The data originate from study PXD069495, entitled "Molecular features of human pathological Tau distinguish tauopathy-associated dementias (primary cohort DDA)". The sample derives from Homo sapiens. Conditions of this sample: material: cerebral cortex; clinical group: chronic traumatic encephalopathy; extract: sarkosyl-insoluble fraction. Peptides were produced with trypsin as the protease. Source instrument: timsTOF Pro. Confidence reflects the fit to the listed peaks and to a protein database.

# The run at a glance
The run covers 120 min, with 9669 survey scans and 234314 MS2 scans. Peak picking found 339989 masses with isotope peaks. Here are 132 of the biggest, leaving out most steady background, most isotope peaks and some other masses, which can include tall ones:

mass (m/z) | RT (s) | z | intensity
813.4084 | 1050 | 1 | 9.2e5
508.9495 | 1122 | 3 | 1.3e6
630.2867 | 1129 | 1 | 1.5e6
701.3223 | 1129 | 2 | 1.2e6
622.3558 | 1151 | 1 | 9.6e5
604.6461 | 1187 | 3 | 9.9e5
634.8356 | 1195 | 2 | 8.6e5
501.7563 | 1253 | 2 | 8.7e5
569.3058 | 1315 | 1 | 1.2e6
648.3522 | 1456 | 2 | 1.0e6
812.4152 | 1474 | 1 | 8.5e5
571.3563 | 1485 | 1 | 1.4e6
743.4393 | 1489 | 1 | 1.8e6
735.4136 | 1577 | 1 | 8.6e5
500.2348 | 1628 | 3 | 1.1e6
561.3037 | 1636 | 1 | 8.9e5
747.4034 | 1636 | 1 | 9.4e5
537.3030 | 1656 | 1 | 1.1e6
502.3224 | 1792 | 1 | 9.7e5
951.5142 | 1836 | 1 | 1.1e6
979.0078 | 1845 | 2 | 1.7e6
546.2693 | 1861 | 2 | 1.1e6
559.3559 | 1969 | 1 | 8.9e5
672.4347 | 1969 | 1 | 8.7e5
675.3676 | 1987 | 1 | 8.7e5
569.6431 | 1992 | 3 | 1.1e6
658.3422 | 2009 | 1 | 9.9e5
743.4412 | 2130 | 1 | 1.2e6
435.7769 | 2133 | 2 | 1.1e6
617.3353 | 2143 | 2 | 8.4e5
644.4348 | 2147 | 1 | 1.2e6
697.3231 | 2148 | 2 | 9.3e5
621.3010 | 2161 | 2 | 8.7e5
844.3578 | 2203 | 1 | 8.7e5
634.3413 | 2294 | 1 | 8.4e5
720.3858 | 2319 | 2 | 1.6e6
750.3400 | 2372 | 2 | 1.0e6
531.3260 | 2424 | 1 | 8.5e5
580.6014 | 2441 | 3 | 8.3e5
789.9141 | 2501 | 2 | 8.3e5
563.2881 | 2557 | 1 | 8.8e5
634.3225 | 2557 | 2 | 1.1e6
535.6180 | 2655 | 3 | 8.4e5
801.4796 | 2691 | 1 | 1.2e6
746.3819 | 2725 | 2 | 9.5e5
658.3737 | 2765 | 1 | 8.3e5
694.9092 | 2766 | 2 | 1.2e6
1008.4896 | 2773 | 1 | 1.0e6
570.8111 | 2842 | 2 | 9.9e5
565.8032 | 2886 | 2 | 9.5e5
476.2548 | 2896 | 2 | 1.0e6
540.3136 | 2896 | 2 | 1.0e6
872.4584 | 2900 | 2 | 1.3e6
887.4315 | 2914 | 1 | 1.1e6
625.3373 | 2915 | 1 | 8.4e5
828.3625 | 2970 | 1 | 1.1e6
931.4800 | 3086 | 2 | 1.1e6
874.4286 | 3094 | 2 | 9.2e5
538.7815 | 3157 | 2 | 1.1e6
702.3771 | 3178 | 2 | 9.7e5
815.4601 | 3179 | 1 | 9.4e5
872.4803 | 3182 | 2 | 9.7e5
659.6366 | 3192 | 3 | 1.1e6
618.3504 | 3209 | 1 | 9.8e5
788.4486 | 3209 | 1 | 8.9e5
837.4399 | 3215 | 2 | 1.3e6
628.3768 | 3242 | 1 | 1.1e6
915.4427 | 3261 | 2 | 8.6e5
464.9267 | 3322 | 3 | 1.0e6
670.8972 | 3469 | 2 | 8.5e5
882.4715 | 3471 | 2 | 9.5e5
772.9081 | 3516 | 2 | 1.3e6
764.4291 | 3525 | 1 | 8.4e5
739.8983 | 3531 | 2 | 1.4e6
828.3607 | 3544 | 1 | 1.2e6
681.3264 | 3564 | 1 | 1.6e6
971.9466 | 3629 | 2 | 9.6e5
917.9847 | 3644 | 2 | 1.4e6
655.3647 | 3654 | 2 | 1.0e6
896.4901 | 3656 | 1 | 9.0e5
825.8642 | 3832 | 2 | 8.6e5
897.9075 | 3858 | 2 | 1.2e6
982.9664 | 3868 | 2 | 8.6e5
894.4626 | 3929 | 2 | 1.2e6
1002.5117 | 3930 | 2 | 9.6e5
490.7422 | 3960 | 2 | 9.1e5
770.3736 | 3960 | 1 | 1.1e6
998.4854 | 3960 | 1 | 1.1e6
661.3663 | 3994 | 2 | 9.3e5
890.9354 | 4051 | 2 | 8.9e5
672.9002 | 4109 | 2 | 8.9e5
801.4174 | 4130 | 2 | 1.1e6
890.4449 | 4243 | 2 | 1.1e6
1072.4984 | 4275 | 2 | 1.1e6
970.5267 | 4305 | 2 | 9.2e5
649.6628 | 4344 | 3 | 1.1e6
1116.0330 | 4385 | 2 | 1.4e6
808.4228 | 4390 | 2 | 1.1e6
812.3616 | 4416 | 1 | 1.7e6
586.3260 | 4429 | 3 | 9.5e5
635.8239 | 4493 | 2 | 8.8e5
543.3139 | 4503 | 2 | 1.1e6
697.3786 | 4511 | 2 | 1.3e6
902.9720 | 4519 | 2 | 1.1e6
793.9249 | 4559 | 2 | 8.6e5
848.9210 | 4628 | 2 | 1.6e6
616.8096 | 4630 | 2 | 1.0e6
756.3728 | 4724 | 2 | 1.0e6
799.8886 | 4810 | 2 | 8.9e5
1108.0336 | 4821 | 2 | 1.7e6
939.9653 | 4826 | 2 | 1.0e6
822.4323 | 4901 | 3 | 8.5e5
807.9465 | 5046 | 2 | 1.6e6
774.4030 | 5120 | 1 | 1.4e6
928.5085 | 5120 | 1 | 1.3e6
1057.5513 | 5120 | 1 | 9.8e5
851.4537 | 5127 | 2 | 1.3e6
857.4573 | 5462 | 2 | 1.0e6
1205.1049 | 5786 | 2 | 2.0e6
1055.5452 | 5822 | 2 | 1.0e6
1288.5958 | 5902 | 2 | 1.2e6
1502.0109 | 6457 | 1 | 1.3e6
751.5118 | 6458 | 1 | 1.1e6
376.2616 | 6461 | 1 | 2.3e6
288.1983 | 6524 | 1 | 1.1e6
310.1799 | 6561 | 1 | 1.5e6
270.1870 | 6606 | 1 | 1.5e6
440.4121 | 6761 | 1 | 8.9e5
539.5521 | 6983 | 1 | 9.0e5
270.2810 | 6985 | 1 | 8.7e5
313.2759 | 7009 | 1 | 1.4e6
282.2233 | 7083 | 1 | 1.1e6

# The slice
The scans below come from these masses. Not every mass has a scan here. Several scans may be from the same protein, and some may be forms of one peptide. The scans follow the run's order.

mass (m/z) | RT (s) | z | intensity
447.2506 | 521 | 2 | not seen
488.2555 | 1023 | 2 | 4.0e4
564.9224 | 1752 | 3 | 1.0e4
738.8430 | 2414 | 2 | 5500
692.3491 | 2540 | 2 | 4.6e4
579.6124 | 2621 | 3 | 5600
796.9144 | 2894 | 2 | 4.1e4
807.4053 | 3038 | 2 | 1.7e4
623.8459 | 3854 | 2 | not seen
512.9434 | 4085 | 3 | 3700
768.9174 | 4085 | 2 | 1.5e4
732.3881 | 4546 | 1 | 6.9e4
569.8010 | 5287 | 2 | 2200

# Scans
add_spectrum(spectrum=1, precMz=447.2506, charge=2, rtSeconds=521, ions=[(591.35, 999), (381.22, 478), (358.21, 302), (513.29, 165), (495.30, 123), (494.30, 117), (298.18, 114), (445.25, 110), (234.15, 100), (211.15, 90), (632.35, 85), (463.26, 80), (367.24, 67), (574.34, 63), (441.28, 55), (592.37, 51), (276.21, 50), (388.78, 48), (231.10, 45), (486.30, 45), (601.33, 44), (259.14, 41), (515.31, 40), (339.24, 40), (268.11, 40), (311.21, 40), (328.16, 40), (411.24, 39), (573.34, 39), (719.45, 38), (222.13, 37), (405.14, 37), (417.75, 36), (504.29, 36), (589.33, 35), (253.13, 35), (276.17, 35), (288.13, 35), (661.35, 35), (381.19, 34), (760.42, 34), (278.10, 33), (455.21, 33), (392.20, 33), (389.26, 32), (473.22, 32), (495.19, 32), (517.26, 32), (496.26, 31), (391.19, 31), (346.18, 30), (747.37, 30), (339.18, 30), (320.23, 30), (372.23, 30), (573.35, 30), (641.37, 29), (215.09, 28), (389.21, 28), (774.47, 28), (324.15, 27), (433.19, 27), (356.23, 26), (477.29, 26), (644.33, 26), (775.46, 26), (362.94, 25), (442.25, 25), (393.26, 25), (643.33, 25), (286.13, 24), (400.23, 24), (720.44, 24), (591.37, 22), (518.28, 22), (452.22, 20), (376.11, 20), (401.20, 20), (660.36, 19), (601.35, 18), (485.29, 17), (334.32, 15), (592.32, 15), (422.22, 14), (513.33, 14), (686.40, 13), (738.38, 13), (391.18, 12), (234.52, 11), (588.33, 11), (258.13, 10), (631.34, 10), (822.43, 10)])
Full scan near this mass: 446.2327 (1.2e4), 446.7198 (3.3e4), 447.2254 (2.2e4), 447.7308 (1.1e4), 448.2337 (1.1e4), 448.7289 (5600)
Suggested sequence: C(pam)KPIFSK
Confidence in the match: confident, 99%
Source protein: Eukaryotic translation initiation factor 2 subunit 3 (EIF2S3, P41091)
Labelled peaks:
y2 234.15
b2-NH3 286.13
internal KPI 339.24
internal PIF 358.21
y3 381.22
internal PIFS 445.25
y4 494.30
b4-NH3 496.26
b4 513.29
y5-H2O 573.34
y5 591.35
b5-NH3 643.33
b5 660.36
y6 719.45
b6 747.37

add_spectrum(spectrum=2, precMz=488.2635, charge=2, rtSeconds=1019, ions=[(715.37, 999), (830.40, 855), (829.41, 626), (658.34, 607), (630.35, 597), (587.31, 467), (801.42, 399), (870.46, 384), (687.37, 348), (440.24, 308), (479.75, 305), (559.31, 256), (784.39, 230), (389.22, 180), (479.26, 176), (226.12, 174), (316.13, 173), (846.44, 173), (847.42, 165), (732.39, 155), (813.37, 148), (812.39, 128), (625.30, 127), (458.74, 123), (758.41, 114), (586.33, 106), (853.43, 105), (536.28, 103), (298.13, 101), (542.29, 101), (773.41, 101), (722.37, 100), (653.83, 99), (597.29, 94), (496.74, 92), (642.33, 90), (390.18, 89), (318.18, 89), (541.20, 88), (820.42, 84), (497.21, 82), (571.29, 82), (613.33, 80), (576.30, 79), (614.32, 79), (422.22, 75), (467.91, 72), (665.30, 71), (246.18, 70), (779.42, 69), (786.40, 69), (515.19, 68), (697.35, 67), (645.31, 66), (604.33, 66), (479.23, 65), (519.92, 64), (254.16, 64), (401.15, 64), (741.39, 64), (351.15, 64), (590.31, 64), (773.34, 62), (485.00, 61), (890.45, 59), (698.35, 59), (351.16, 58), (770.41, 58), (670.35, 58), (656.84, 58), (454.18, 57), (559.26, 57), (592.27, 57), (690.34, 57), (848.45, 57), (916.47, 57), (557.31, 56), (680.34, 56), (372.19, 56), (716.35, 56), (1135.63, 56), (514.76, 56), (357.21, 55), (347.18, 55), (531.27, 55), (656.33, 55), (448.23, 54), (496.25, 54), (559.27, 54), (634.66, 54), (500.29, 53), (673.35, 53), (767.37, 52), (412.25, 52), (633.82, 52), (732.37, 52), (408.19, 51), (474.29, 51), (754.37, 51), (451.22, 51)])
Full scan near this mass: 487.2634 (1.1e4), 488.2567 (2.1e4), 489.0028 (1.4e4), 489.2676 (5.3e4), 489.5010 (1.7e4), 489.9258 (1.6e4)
Suggested sequence: RPWFAGNK
Confidence in the match: confident, 99%
Source protein: Glutathione S-transferase Mu 1 (GSTM1, P09488)
Labelled peaks:
b2 254.16
y3 318.18
y4-NH3 372.19
y4 389.22
internal FAGN 390.18
a3 412.25
b3-H2O 422.22
b3 440.24
parent-H2O^2 479.26
parent-NH3^2 479.75
y5 536.28
a4 559.31
b4 587.31
a5 630.35
b5 658.34
a6 687.37
b6-H2O 697.35
b6-NH3 698.35
b6 715.37
y6 722.37
a7 801.42
b7-NH3 812.39
b7 829.41

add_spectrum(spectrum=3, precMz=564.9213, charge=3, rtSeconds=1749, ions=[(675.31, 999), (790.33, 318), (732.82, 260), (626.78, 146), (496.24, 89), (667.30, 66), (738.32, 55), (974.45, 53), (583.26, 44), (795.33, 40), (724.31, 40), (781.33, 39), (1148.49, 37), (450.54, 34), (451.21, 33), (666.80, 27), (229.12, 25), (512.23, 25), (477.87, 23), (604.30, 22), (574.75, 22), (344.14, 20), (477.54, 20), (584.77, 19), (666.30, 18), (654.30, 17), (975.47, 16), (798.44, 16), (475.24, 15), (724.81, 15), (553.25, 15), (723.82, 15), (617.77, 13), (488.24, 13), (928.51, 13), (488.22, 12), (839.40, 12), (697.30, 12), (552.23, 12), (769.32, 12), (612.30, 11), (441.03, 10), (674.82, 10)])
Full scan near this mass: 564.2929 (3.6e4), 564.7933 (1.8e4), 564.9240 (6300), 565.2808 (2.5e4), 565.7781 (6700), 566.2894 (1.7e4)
Suggested sequence: LDDPSC(pam)PRPEC(pam)YR
Confidence in the match: confident, 99%
Source protein: Eukaryotic translation initiation factor 2 subunit 3 (EIF2S3, P41091) (or a close relative)
Labelled peaks:
b2 229.12
b3 344.14
y10^3 450.54
y7^2 496.24
y3 512.23
y8-NH3^2 574.75
y8^2 583.26
y9-H2O^2 617.77
y9^2 626.78
internal PRPEC(pam) 654.30
y10-H2O^2 666.30
y10-NH3^2 666.80
y10^2 675.31
y11-H2O^2 723.82
y11-NH3^2 724.31
y11^2 732.82
y5 738.32
y12^2 790.33
y7-NH3 974.45
y8-NH3 1148.49

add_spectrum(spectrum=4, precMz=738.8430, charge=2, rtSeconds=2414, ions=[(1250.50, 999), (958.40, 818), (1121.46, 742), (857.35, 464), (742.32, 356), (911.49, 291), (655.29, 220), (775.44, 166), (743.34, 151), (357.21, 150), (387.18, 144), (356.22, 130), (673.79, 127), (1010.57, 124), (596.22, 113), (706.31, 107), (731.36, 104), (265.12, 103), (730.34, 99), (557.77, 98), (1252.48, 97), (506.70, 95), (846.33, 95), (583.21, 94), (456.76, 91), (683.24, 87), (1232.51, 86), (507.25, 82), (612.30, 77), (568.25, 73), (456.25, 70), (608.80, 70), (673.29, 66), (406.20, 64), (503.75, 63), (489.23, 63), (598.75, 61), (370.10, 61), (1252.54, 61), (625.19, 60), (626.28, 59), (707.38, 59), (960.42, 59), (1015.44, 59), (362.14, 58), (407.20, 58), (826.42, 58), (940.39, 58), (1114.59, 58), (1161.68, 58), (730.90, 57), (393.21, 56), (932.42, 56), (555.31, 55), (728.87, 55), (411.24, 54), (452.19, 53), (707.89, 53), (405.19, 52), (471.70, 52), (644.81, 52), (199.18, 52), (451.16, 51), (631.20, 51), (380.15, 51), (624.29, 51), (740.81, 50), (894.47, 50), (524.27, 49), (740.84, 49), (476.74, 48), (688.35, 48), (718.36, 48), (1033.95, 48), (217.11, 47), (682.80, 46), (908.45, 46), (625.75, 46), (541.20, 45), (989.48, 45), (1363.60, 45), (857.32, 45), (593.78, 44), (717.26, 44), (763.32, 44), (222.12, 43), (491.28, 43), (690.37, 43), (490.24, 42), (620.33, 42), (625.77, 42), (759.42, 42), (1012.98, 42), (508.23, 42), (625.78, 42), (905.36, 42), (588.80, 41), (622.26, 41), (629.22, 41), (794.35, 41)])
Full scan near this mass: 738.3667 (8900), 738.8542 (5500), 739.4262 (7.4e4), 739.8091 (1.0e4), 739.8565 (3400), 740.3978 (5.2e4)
Suggested sequence: LLEYTDSSYEEK
Confidence in the match: confident, 99%
Source protein: Glutathione S-transferase Mu 1 (GSTM1, P09488) (or a close relative)
Labelled peaks:
a2 199.18
internal YT 265.12
b3 356.22
internal YTD 380.15
y3-H2O 387.18
y3 405.19
internal LEYT 507.25
b5 620.33
y10^2 625.75
y5 655.29
y11-H2O^2 673.29
y11-NH3^2 673.79
y6 742.32
y7 857.35
y8-H2O 940.39
y8 958.40
y9 1121.46
y10-H2O 1232.51
y10 1250.50
y11 1363.60

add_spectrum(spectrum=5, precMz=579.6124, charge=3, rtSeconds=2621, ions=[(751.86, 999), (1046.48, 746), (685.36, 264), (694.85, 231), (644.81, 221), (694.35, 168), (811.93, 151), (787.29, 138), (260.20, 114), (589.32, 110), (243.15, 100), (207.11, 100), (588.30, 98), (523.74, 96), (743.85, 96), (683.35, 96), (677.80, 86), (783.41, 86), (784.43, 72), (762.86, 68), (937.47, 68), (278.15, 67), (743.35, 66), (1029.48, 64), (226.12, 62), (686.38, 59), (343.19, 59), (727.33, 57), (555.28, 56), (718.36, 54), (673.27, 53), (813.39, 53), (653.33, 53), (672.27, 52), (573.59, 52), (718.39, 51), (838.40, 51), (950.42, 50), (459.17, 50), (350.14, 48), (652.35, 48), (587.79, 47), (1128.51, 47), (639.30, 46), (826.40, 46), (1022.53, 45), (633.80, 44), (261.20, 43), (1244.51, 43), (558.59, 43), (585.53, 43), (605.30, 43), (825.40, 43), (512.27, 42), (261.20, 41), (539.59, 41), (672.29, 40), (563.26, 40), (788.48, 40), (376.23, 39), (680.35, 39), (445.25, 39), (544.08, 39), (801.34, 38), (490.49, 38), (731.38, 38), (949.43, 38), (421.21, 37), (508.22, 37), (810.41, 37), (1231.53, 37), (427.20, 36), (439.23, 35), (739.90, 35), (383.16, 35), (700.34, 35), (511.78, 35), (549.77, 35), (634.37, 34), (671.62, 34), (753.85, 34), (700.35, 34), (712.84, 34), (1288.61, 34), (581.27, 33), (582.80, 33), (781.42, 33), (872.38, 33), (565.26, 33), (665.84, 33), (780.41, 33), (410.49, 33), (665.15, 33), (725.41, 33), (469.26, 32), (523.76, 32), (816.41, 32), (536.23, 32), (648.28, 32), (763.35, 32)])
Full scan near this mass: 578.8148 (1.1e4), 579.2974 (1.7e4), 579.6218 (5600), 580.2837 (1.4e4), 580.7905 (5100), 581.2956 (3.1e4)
Suggested sequence: SFDVNKPGC(pam)EVDDLK
Confidence in the match: confident, 99%
Source protein: Eukaryotic translation initiation factor 2 subunit 3 (EIF2S3, P41091) (or a close relative)
Labelled peaks:
a2 207.11
y2 260.20
internal EVDD 459.17
y9^2 523.74
y10^2 587.79
y5 589.32
y11^2 644.81
internal PGC(pam)EVD 672.27
y12^2 694.35
y12^2+i 694.85
y6-H2O 700.35
y6 718.36
y13-NH3^2 743.35
y13-NH3^2+i 743.85
y13^2 751.86
y14^2 825.40
y8 949.43
y9 1046.48
y11 1288.61

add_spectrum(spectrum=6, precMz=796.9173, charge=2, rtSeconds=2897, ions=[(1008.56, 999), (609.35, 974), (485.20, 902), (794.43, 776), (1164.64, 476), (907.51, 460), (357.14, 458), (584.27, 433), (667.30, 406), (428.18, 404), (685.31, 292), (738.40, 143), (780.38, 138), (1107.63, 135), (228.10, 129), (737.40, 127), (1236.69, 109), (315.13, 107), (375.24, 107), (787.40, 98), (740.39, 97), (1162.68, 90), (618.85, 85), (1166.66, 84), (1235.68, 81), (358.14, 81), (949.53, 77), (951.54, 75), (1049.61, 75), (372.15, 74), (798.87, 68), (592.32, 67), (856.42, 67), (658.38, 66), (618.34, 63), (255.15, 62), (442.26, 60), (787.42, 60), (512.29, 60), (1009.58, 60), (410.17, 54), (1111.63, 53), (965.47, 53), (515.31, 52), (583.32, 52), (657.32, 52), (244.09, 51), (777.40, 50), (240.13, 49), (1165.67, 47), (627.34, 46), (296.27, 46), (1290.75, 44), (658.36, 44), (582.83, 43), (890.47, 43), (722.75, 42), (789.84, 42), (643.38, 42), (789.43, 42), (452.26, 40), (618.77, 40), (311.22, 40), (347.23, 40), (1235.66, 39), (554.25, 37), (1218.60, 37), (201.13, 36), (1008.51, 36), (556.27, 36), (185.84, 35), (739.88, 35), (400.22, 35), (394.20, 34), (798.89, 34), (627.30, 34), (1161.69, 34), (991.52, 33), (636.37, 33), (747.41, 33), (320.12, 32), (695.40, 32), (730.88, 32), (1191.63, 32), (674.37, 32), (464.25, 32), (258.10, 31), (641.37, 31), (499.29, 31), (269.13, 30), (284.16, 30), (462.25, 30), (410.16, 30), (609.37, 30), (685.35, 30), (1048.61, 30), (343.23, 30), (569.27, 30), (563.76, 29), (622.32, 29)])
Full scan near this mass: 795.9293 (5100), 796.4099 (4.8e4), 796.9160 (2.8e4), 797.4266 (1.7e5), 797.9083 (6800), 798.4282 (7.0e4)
Suggested sequence: (carb)-AGGEAGVTLGQPHLSR
Confidence in the match: leaning, 80%
Source protein: Eukaryotic translation initiation factor 2 subunit 3 (EIF2S3, P41091) (or a close relative), if the peptide is right
Labelled peaks:
internal GGEA 315.13
b4 358.14
y3 375.24
internal TLGQ 400.22
y4 512.29
y11^2 582.83
y11^2+i 583.32
y5-NH3 592.32
y5 609.35
y12^2 618.34
y12^2+i 618.85
y13-NH3^2 674.37
y15-H2O^2 730.88
y6 737.40
y15^2 739.88
y7-NH3 777.40
y7 794.43
b10 856.42
y8-NH3 890.47
y8 907.51
y9-NH3 991.52
y9 1008.56
y10 1107.63
y11 1164.64
b13 1218.60
y12 1235.68
y12+i 1236.69

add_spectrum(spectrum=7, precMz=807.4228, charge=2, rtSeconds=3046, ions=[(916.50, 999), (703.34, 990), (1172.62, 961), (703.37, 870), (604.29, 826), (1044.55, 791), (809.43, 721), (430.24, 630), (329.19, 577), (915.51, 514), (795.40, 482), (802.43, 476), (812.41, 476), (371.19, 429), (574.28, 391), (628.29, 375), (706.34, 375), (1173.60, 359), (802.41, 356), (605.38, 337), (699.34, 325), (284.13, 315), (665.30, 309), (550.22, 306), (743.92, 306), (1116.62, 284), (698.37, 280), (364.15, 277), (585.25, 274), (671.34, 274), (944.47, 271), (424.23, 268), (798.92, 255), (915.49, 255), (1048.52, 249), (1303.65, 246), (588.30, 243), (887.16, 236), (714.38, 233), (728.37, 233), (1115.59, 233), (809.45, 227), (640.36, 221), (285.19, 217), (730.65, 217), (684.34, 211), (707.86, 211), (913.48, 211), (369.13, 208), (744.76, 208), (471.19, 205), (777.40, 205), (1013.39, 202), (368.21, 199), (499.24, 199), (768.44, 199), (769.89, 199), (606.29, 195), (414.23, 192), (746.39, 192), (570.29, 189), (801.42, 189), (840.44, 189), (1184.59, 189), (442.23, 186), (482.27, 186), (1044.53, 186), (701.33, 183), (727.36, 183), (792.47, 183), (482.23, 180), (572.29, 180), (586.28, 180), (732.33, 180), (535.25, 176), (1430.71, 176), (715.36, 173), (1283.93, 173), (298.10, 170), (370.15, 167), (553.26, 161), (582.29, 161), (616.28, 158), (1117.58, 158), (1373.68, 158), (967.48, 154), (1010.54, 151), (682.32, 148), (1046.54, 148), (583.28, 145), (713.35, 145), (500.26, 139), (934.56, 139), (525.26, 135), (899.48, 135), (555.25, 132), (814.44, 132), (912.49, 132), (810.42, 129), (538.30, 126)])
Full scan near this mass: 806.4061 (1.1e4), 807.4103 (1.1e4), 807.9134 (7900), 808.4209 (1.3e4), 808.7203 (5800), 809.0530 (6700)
Suggested sequence: ALQEGAEIVVC(pam)TPGR
Confidence in the match: confident, 99%
Source protein: ATP-dependent RNA helicase DDX42 (DDX42, Q86XP3)
Labelled peaks:
a3 285.19
y3 329.19
internal LQE 371.19
a4 414.23
y4 430.24
b4 442.23
b5-NH3 482.23
b5 499.24
b6-NH3 553.26
b6 570.29
y5-H2O 586.28
y5 604.29
b7 699.34
y6 703.37
y13-H2O^2 706.34
y13^2 715.36
b8-NH3 795.40
parent-NH3^2 798.92
y7 802.43
b8 812.41
y8 915.51
b10 1010.54
y9 1044.55
y10 1115.59
y11 1172.62
b11 1184.59

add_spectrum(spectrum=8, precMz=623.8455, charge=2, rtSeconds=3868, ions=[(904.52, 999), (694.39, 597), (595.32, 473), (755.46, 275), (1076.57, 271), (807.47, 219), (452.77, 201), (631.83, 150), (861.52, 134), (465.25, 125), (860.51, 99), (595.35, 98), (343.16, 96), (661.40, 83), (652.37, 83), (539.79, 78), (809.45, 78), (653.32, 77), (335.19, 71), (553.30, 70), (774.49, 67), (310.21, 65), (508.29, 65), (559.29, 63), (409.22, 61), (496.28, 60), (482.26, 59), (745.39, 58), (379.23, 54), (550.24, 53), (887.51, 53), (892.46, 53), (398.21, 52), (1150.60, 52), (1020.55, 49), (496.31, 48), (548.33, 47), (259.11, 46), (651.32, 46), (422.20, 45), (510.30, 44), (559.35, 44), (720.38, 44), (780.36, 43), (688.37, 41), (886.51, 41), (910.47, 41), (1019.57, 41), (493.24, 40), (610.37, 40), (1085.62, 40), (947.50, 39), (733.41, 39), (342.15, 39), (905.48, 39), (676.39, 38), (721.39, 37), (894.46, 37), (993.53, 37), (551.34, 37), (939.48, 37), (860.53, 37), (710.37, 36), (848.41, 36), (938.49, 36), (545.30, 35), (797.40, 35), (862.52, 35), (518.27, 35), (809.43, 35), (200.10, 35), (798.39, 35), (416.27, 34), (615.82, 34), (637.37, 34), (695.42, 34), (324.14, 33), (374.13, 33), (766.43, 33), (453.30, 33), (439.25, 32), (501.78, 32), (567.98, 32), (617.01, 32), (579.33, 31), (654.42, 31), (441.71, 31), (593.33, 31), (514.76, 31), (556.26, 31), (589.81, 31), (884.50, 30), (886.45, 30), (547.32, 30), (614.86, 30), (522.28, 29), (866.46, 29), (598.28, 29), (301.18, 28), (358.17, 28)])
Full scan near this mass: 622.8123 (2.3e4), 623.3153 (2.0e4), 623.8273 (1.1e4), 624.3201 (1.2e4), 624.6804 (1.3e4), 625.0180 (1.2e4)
Suggested sequence: GIGDPLVSVYAR
Confidence in the match: confident, 99%
Source protein: VPS35 endosomal protein-sorting factor-like (VPS35L, Q7Z3J2)
Labelled peaks:
internal PLV 310.21
b4 343.16
y3 409.22
b5-H2O 422.20
y8^2 452.77
internal PLVSV 496.31
y4 508.29
b6 553.30
y5 595.32
b7 652.37
y6 694.39
b8-H2O 721.39
y7 807.47
y8-H2O 886.51
y8-NH3 887.51
y8 904.52
y9 1019.57
y10 1076.57

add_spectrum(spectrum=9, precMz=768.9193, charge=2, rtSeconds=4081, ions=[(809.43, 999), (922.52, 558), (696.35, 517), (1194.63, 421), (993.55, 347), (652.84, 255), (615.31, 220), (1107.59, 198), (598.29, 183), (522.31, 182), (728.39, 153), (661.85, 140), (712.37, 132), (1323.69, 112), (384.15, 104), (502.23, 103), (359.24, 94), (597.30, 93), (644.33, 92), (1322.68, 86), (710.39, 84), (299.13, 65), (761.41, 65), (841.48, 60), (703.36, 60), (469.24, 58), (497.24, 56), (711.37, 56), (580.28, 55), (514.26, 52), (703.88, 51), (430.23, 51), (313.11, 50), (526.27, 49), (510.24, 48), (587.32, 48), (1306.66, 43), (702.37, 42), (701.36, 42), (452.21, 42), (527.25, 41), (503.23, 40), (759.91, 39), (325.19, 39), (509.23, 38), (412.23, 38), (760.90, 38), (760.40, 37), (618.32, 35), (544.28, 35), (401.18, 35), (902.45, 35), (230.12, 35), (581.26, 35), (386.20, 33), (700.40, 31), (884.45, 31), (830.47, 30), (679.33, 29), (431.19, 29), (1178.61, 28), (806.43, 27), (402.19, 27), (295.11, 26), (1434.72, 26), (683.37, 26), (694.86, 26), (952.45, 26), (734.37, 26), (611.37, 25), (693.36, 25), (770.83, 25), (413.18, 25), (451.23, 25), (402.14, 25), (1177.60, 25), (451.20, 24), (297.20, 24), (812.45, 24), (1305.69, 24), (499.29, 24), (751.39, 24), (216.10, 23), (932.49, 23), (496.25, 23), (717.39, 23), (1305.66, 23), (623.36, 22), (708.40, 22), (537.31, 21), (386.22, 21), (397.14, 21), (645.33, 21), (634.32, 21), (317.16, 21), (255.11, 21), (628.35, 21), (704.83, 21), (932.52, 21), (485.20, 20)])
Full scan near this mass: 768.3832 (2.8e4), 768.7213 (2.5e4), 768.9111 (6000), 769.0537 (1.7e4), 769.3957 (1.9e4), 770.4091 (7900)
Suggested sequence: ITQSNAILC(pam)YIAR
Confidence in the match: confident, 99%
Source protein: Glutathione S-transferase Mu 1 (GSTM1, P09488) (or a close relative)
Labelled peaks:
internal TQ 230.12
b3-H2O 325.19
y3 359.24
internal SNAI 386.20
internal QSNA 401.18
b4-H2O 412.23
b4 430.23
internal TQSN 431.19
internal LC(pam)Y 451.20
y4 522.31
b5-H2O 526.27
b5-NH3 527.25
b5 544.28
a6 587.32
b6-H2O 597.30
b6-NH3 598.29
b6 615.31
y11-H2O^2 652.84
y11^2 661.85
y5-NH3 679.33
y5 696.35
y12-H2O^2 703.36
b7-H2O 710.39
b7-NH3 711.37
y12^2 712.37
b7 728.39
parent-H2O^2 759.91
parent-NH3^2 760.40
parent-NH3^2+i 760.90
parent-NH3^2+2i 761.41
y6 809.43
b8 841.48
y7 922.52
y8 993.55
y9 1107.59
y10-NH3 1177.60
b10 1178.61
y10 1194.63
y11-NH3 1305.66
y11 1322.68
y11+i 1323.69

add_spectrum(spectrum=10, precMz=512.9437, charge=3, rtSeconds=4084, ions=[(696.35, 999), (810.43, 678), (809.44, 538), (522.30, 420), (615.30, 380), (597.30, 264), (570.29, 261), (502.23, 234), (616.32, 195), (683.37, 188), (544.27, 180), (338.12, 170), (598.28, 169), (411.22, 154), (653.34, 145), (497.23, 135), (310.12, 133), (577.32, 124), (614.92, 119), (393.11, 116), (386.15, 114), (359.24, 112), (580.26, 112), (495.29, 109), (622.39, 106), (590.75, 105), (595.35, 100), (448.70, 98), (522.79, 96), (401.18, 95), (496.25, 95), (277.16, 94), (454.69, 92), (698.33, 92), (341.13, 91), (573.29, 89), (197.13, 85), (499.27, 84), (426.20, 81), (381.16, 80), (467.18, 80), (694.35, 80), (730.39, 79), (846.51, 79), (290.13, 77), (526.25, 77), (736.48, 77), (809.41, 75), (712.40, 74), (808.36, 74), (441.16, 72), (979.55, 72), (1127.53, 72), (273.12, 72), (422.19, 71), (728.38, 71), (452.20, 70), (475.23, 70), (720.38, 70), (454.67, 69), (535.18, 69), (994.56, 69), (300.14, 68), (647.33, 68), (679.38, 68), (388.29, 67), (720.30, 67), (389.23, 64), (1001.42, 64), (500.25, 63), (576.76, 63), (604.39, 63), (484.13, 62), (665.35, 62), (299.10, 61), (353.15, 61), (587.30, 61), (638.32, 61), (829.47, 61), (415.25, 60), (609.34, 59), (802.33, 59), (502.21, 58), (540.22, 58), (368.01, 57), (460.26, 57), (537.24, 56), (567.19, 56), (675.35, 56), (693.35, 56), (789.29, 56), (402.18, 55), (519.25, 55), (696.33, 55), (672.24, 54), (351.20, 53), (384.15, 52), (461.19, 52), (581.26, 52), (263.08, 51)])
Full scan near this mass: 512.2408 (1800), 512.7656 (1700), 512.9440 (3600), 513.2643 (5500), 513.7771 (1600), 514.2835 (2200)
The same neutral mass as scan 9, in a different charge state and at about the same time. Recurring here: scan 9's b5, b6, b7, y3, y4, y5 and y6.
Suggested sequence: ITQSNAILC(pam)YIAR
Confidence in the match: confident, 99%
Source protein: Glutathione S-transferase Mu 1 (GSTM1, P09488) (or a close relative)
Labelled peaks:
y3 359.24
internal QSNA 401.18
y4 522.30
b5-H2O 526.25
b5 544.27
b6-H2O 597.30
b6-NH3 598.28
b6 615.30
y11-NH3^2 653.34
y5 696.35
b7 728.38
y6 809.44

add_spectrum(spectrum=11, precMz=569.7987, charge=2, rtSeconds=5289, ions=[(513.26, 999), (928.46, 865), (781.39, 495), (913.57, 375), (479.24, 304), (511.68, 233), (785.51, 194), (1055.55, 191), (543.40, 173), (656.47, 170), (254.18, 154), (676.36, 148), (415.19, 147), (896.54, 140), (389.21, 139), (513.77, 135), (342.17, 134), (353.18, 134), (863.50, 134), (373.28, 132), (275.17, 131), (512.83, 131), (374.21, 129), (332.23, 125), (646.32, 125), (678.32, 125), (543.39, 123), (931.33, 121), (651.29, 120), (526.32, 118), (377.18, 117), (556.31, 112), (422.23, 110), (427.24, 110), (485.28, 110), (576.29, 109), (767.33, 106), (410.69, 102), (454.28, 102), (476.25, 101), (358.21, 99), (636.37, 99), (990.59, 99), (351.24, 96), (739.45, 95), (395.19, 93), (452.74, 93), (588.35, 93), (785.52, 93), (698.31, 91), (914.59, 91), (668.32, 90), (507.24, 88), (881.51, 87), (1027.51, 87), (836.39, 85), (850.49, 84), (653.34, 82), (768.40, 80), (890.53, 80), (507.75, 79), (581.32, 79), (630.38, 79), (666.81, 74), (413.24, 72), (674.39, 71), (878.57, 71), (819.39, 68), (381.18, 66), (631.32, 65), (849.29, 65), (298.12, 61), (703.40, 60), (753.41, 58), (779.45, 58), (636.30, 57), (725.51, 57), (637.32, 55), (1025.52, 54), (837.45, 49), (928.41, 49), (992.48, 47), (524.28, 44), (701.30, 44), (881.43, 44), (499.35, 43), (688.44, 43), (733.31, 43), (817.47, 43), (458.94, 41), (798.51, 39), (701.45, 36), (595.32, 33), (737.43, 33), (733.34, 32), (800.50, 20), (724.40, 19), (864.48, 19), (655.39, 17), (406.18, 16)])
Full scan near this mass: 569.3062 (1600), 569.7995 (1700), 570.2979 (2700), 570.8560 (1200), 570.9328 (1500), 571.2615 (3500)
Suggested sequence: LPFLDMFQK
Confidence in the match: confident, 99%
Source protein: VPS35 endosomal protein-sorting factor-like (VPS35L, Q7Z3J2)
Labelled peaks:
y2 275.17
b3 358.21
y3 422.23
y8^2 513.26
y5-NH3 651.29
y5 668.32
y6 781.39
y7 928.46
b8 992.48
y8 1025.52

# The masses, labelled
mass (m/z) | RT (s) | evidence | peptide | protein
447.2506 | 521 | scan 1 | C(pam)KPIFSK | EIF2S3
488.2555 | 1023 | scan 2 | RPWFAGNK | GSTM1
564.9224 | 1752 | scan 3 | LDDPSC(pam)PRPEC(pam)YR | EIF2S3 (or a close relative)
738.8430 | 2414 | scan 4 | LLEYTDSSYEEK | GSTM1 (or a close relative)
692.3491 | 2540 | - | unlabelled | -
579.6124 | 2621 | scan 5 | SFDVNKPGC(pam)EVDDLK | EIF2S3 (or a close relative)
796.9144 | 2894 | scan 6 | (carb)-AGGEAGVTLGQPHLSR (uncertain) | EIF2S3 (or a close relative), if the peptide is right
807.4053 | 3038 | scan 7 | ALQEGAEIVVC(pam)TPGR | DDX42
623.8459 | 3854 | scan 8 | GIGDPLVSVYAR | VPS35L
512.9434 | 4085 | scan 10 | ITQSNAILC(pam)YIAR | GSTM1 (or a close relative)
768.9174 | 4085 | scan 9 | ITQSNAILC(pam)YIAR | GSTM1 (or a close relative)
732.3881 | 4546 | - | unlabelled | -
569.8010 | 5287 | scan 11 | LPFLDMFQK | VPS35L

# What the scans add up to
- Scans 1, 3 and 5: 3 peptides of Eukaryotic translation initiation factor 2 subunit 3 (EIF2S3, P41091). These scans cover residues 91-103, 261-275 and 311-317 of its 472 residues. 2 of the peptides could also come from a close relative. Scan 6 may belong here too.
- Scans 2, 4, 9 and 10: 3 peptides of Glutathione S-transferase Mu 1 (GSTM1, P09488). These scans cover residues 20-31, 70-82 and 145-152 of its 218 residues. 2 of the peptides could also come from a close relative.
- Scans 8 and 11: 2 peptides of VPS35 endosomal protein-sorting factor-like (VPS35L, Q7Z3J2). These scans cover residues 325-336 and 570-578 of its 963 residues.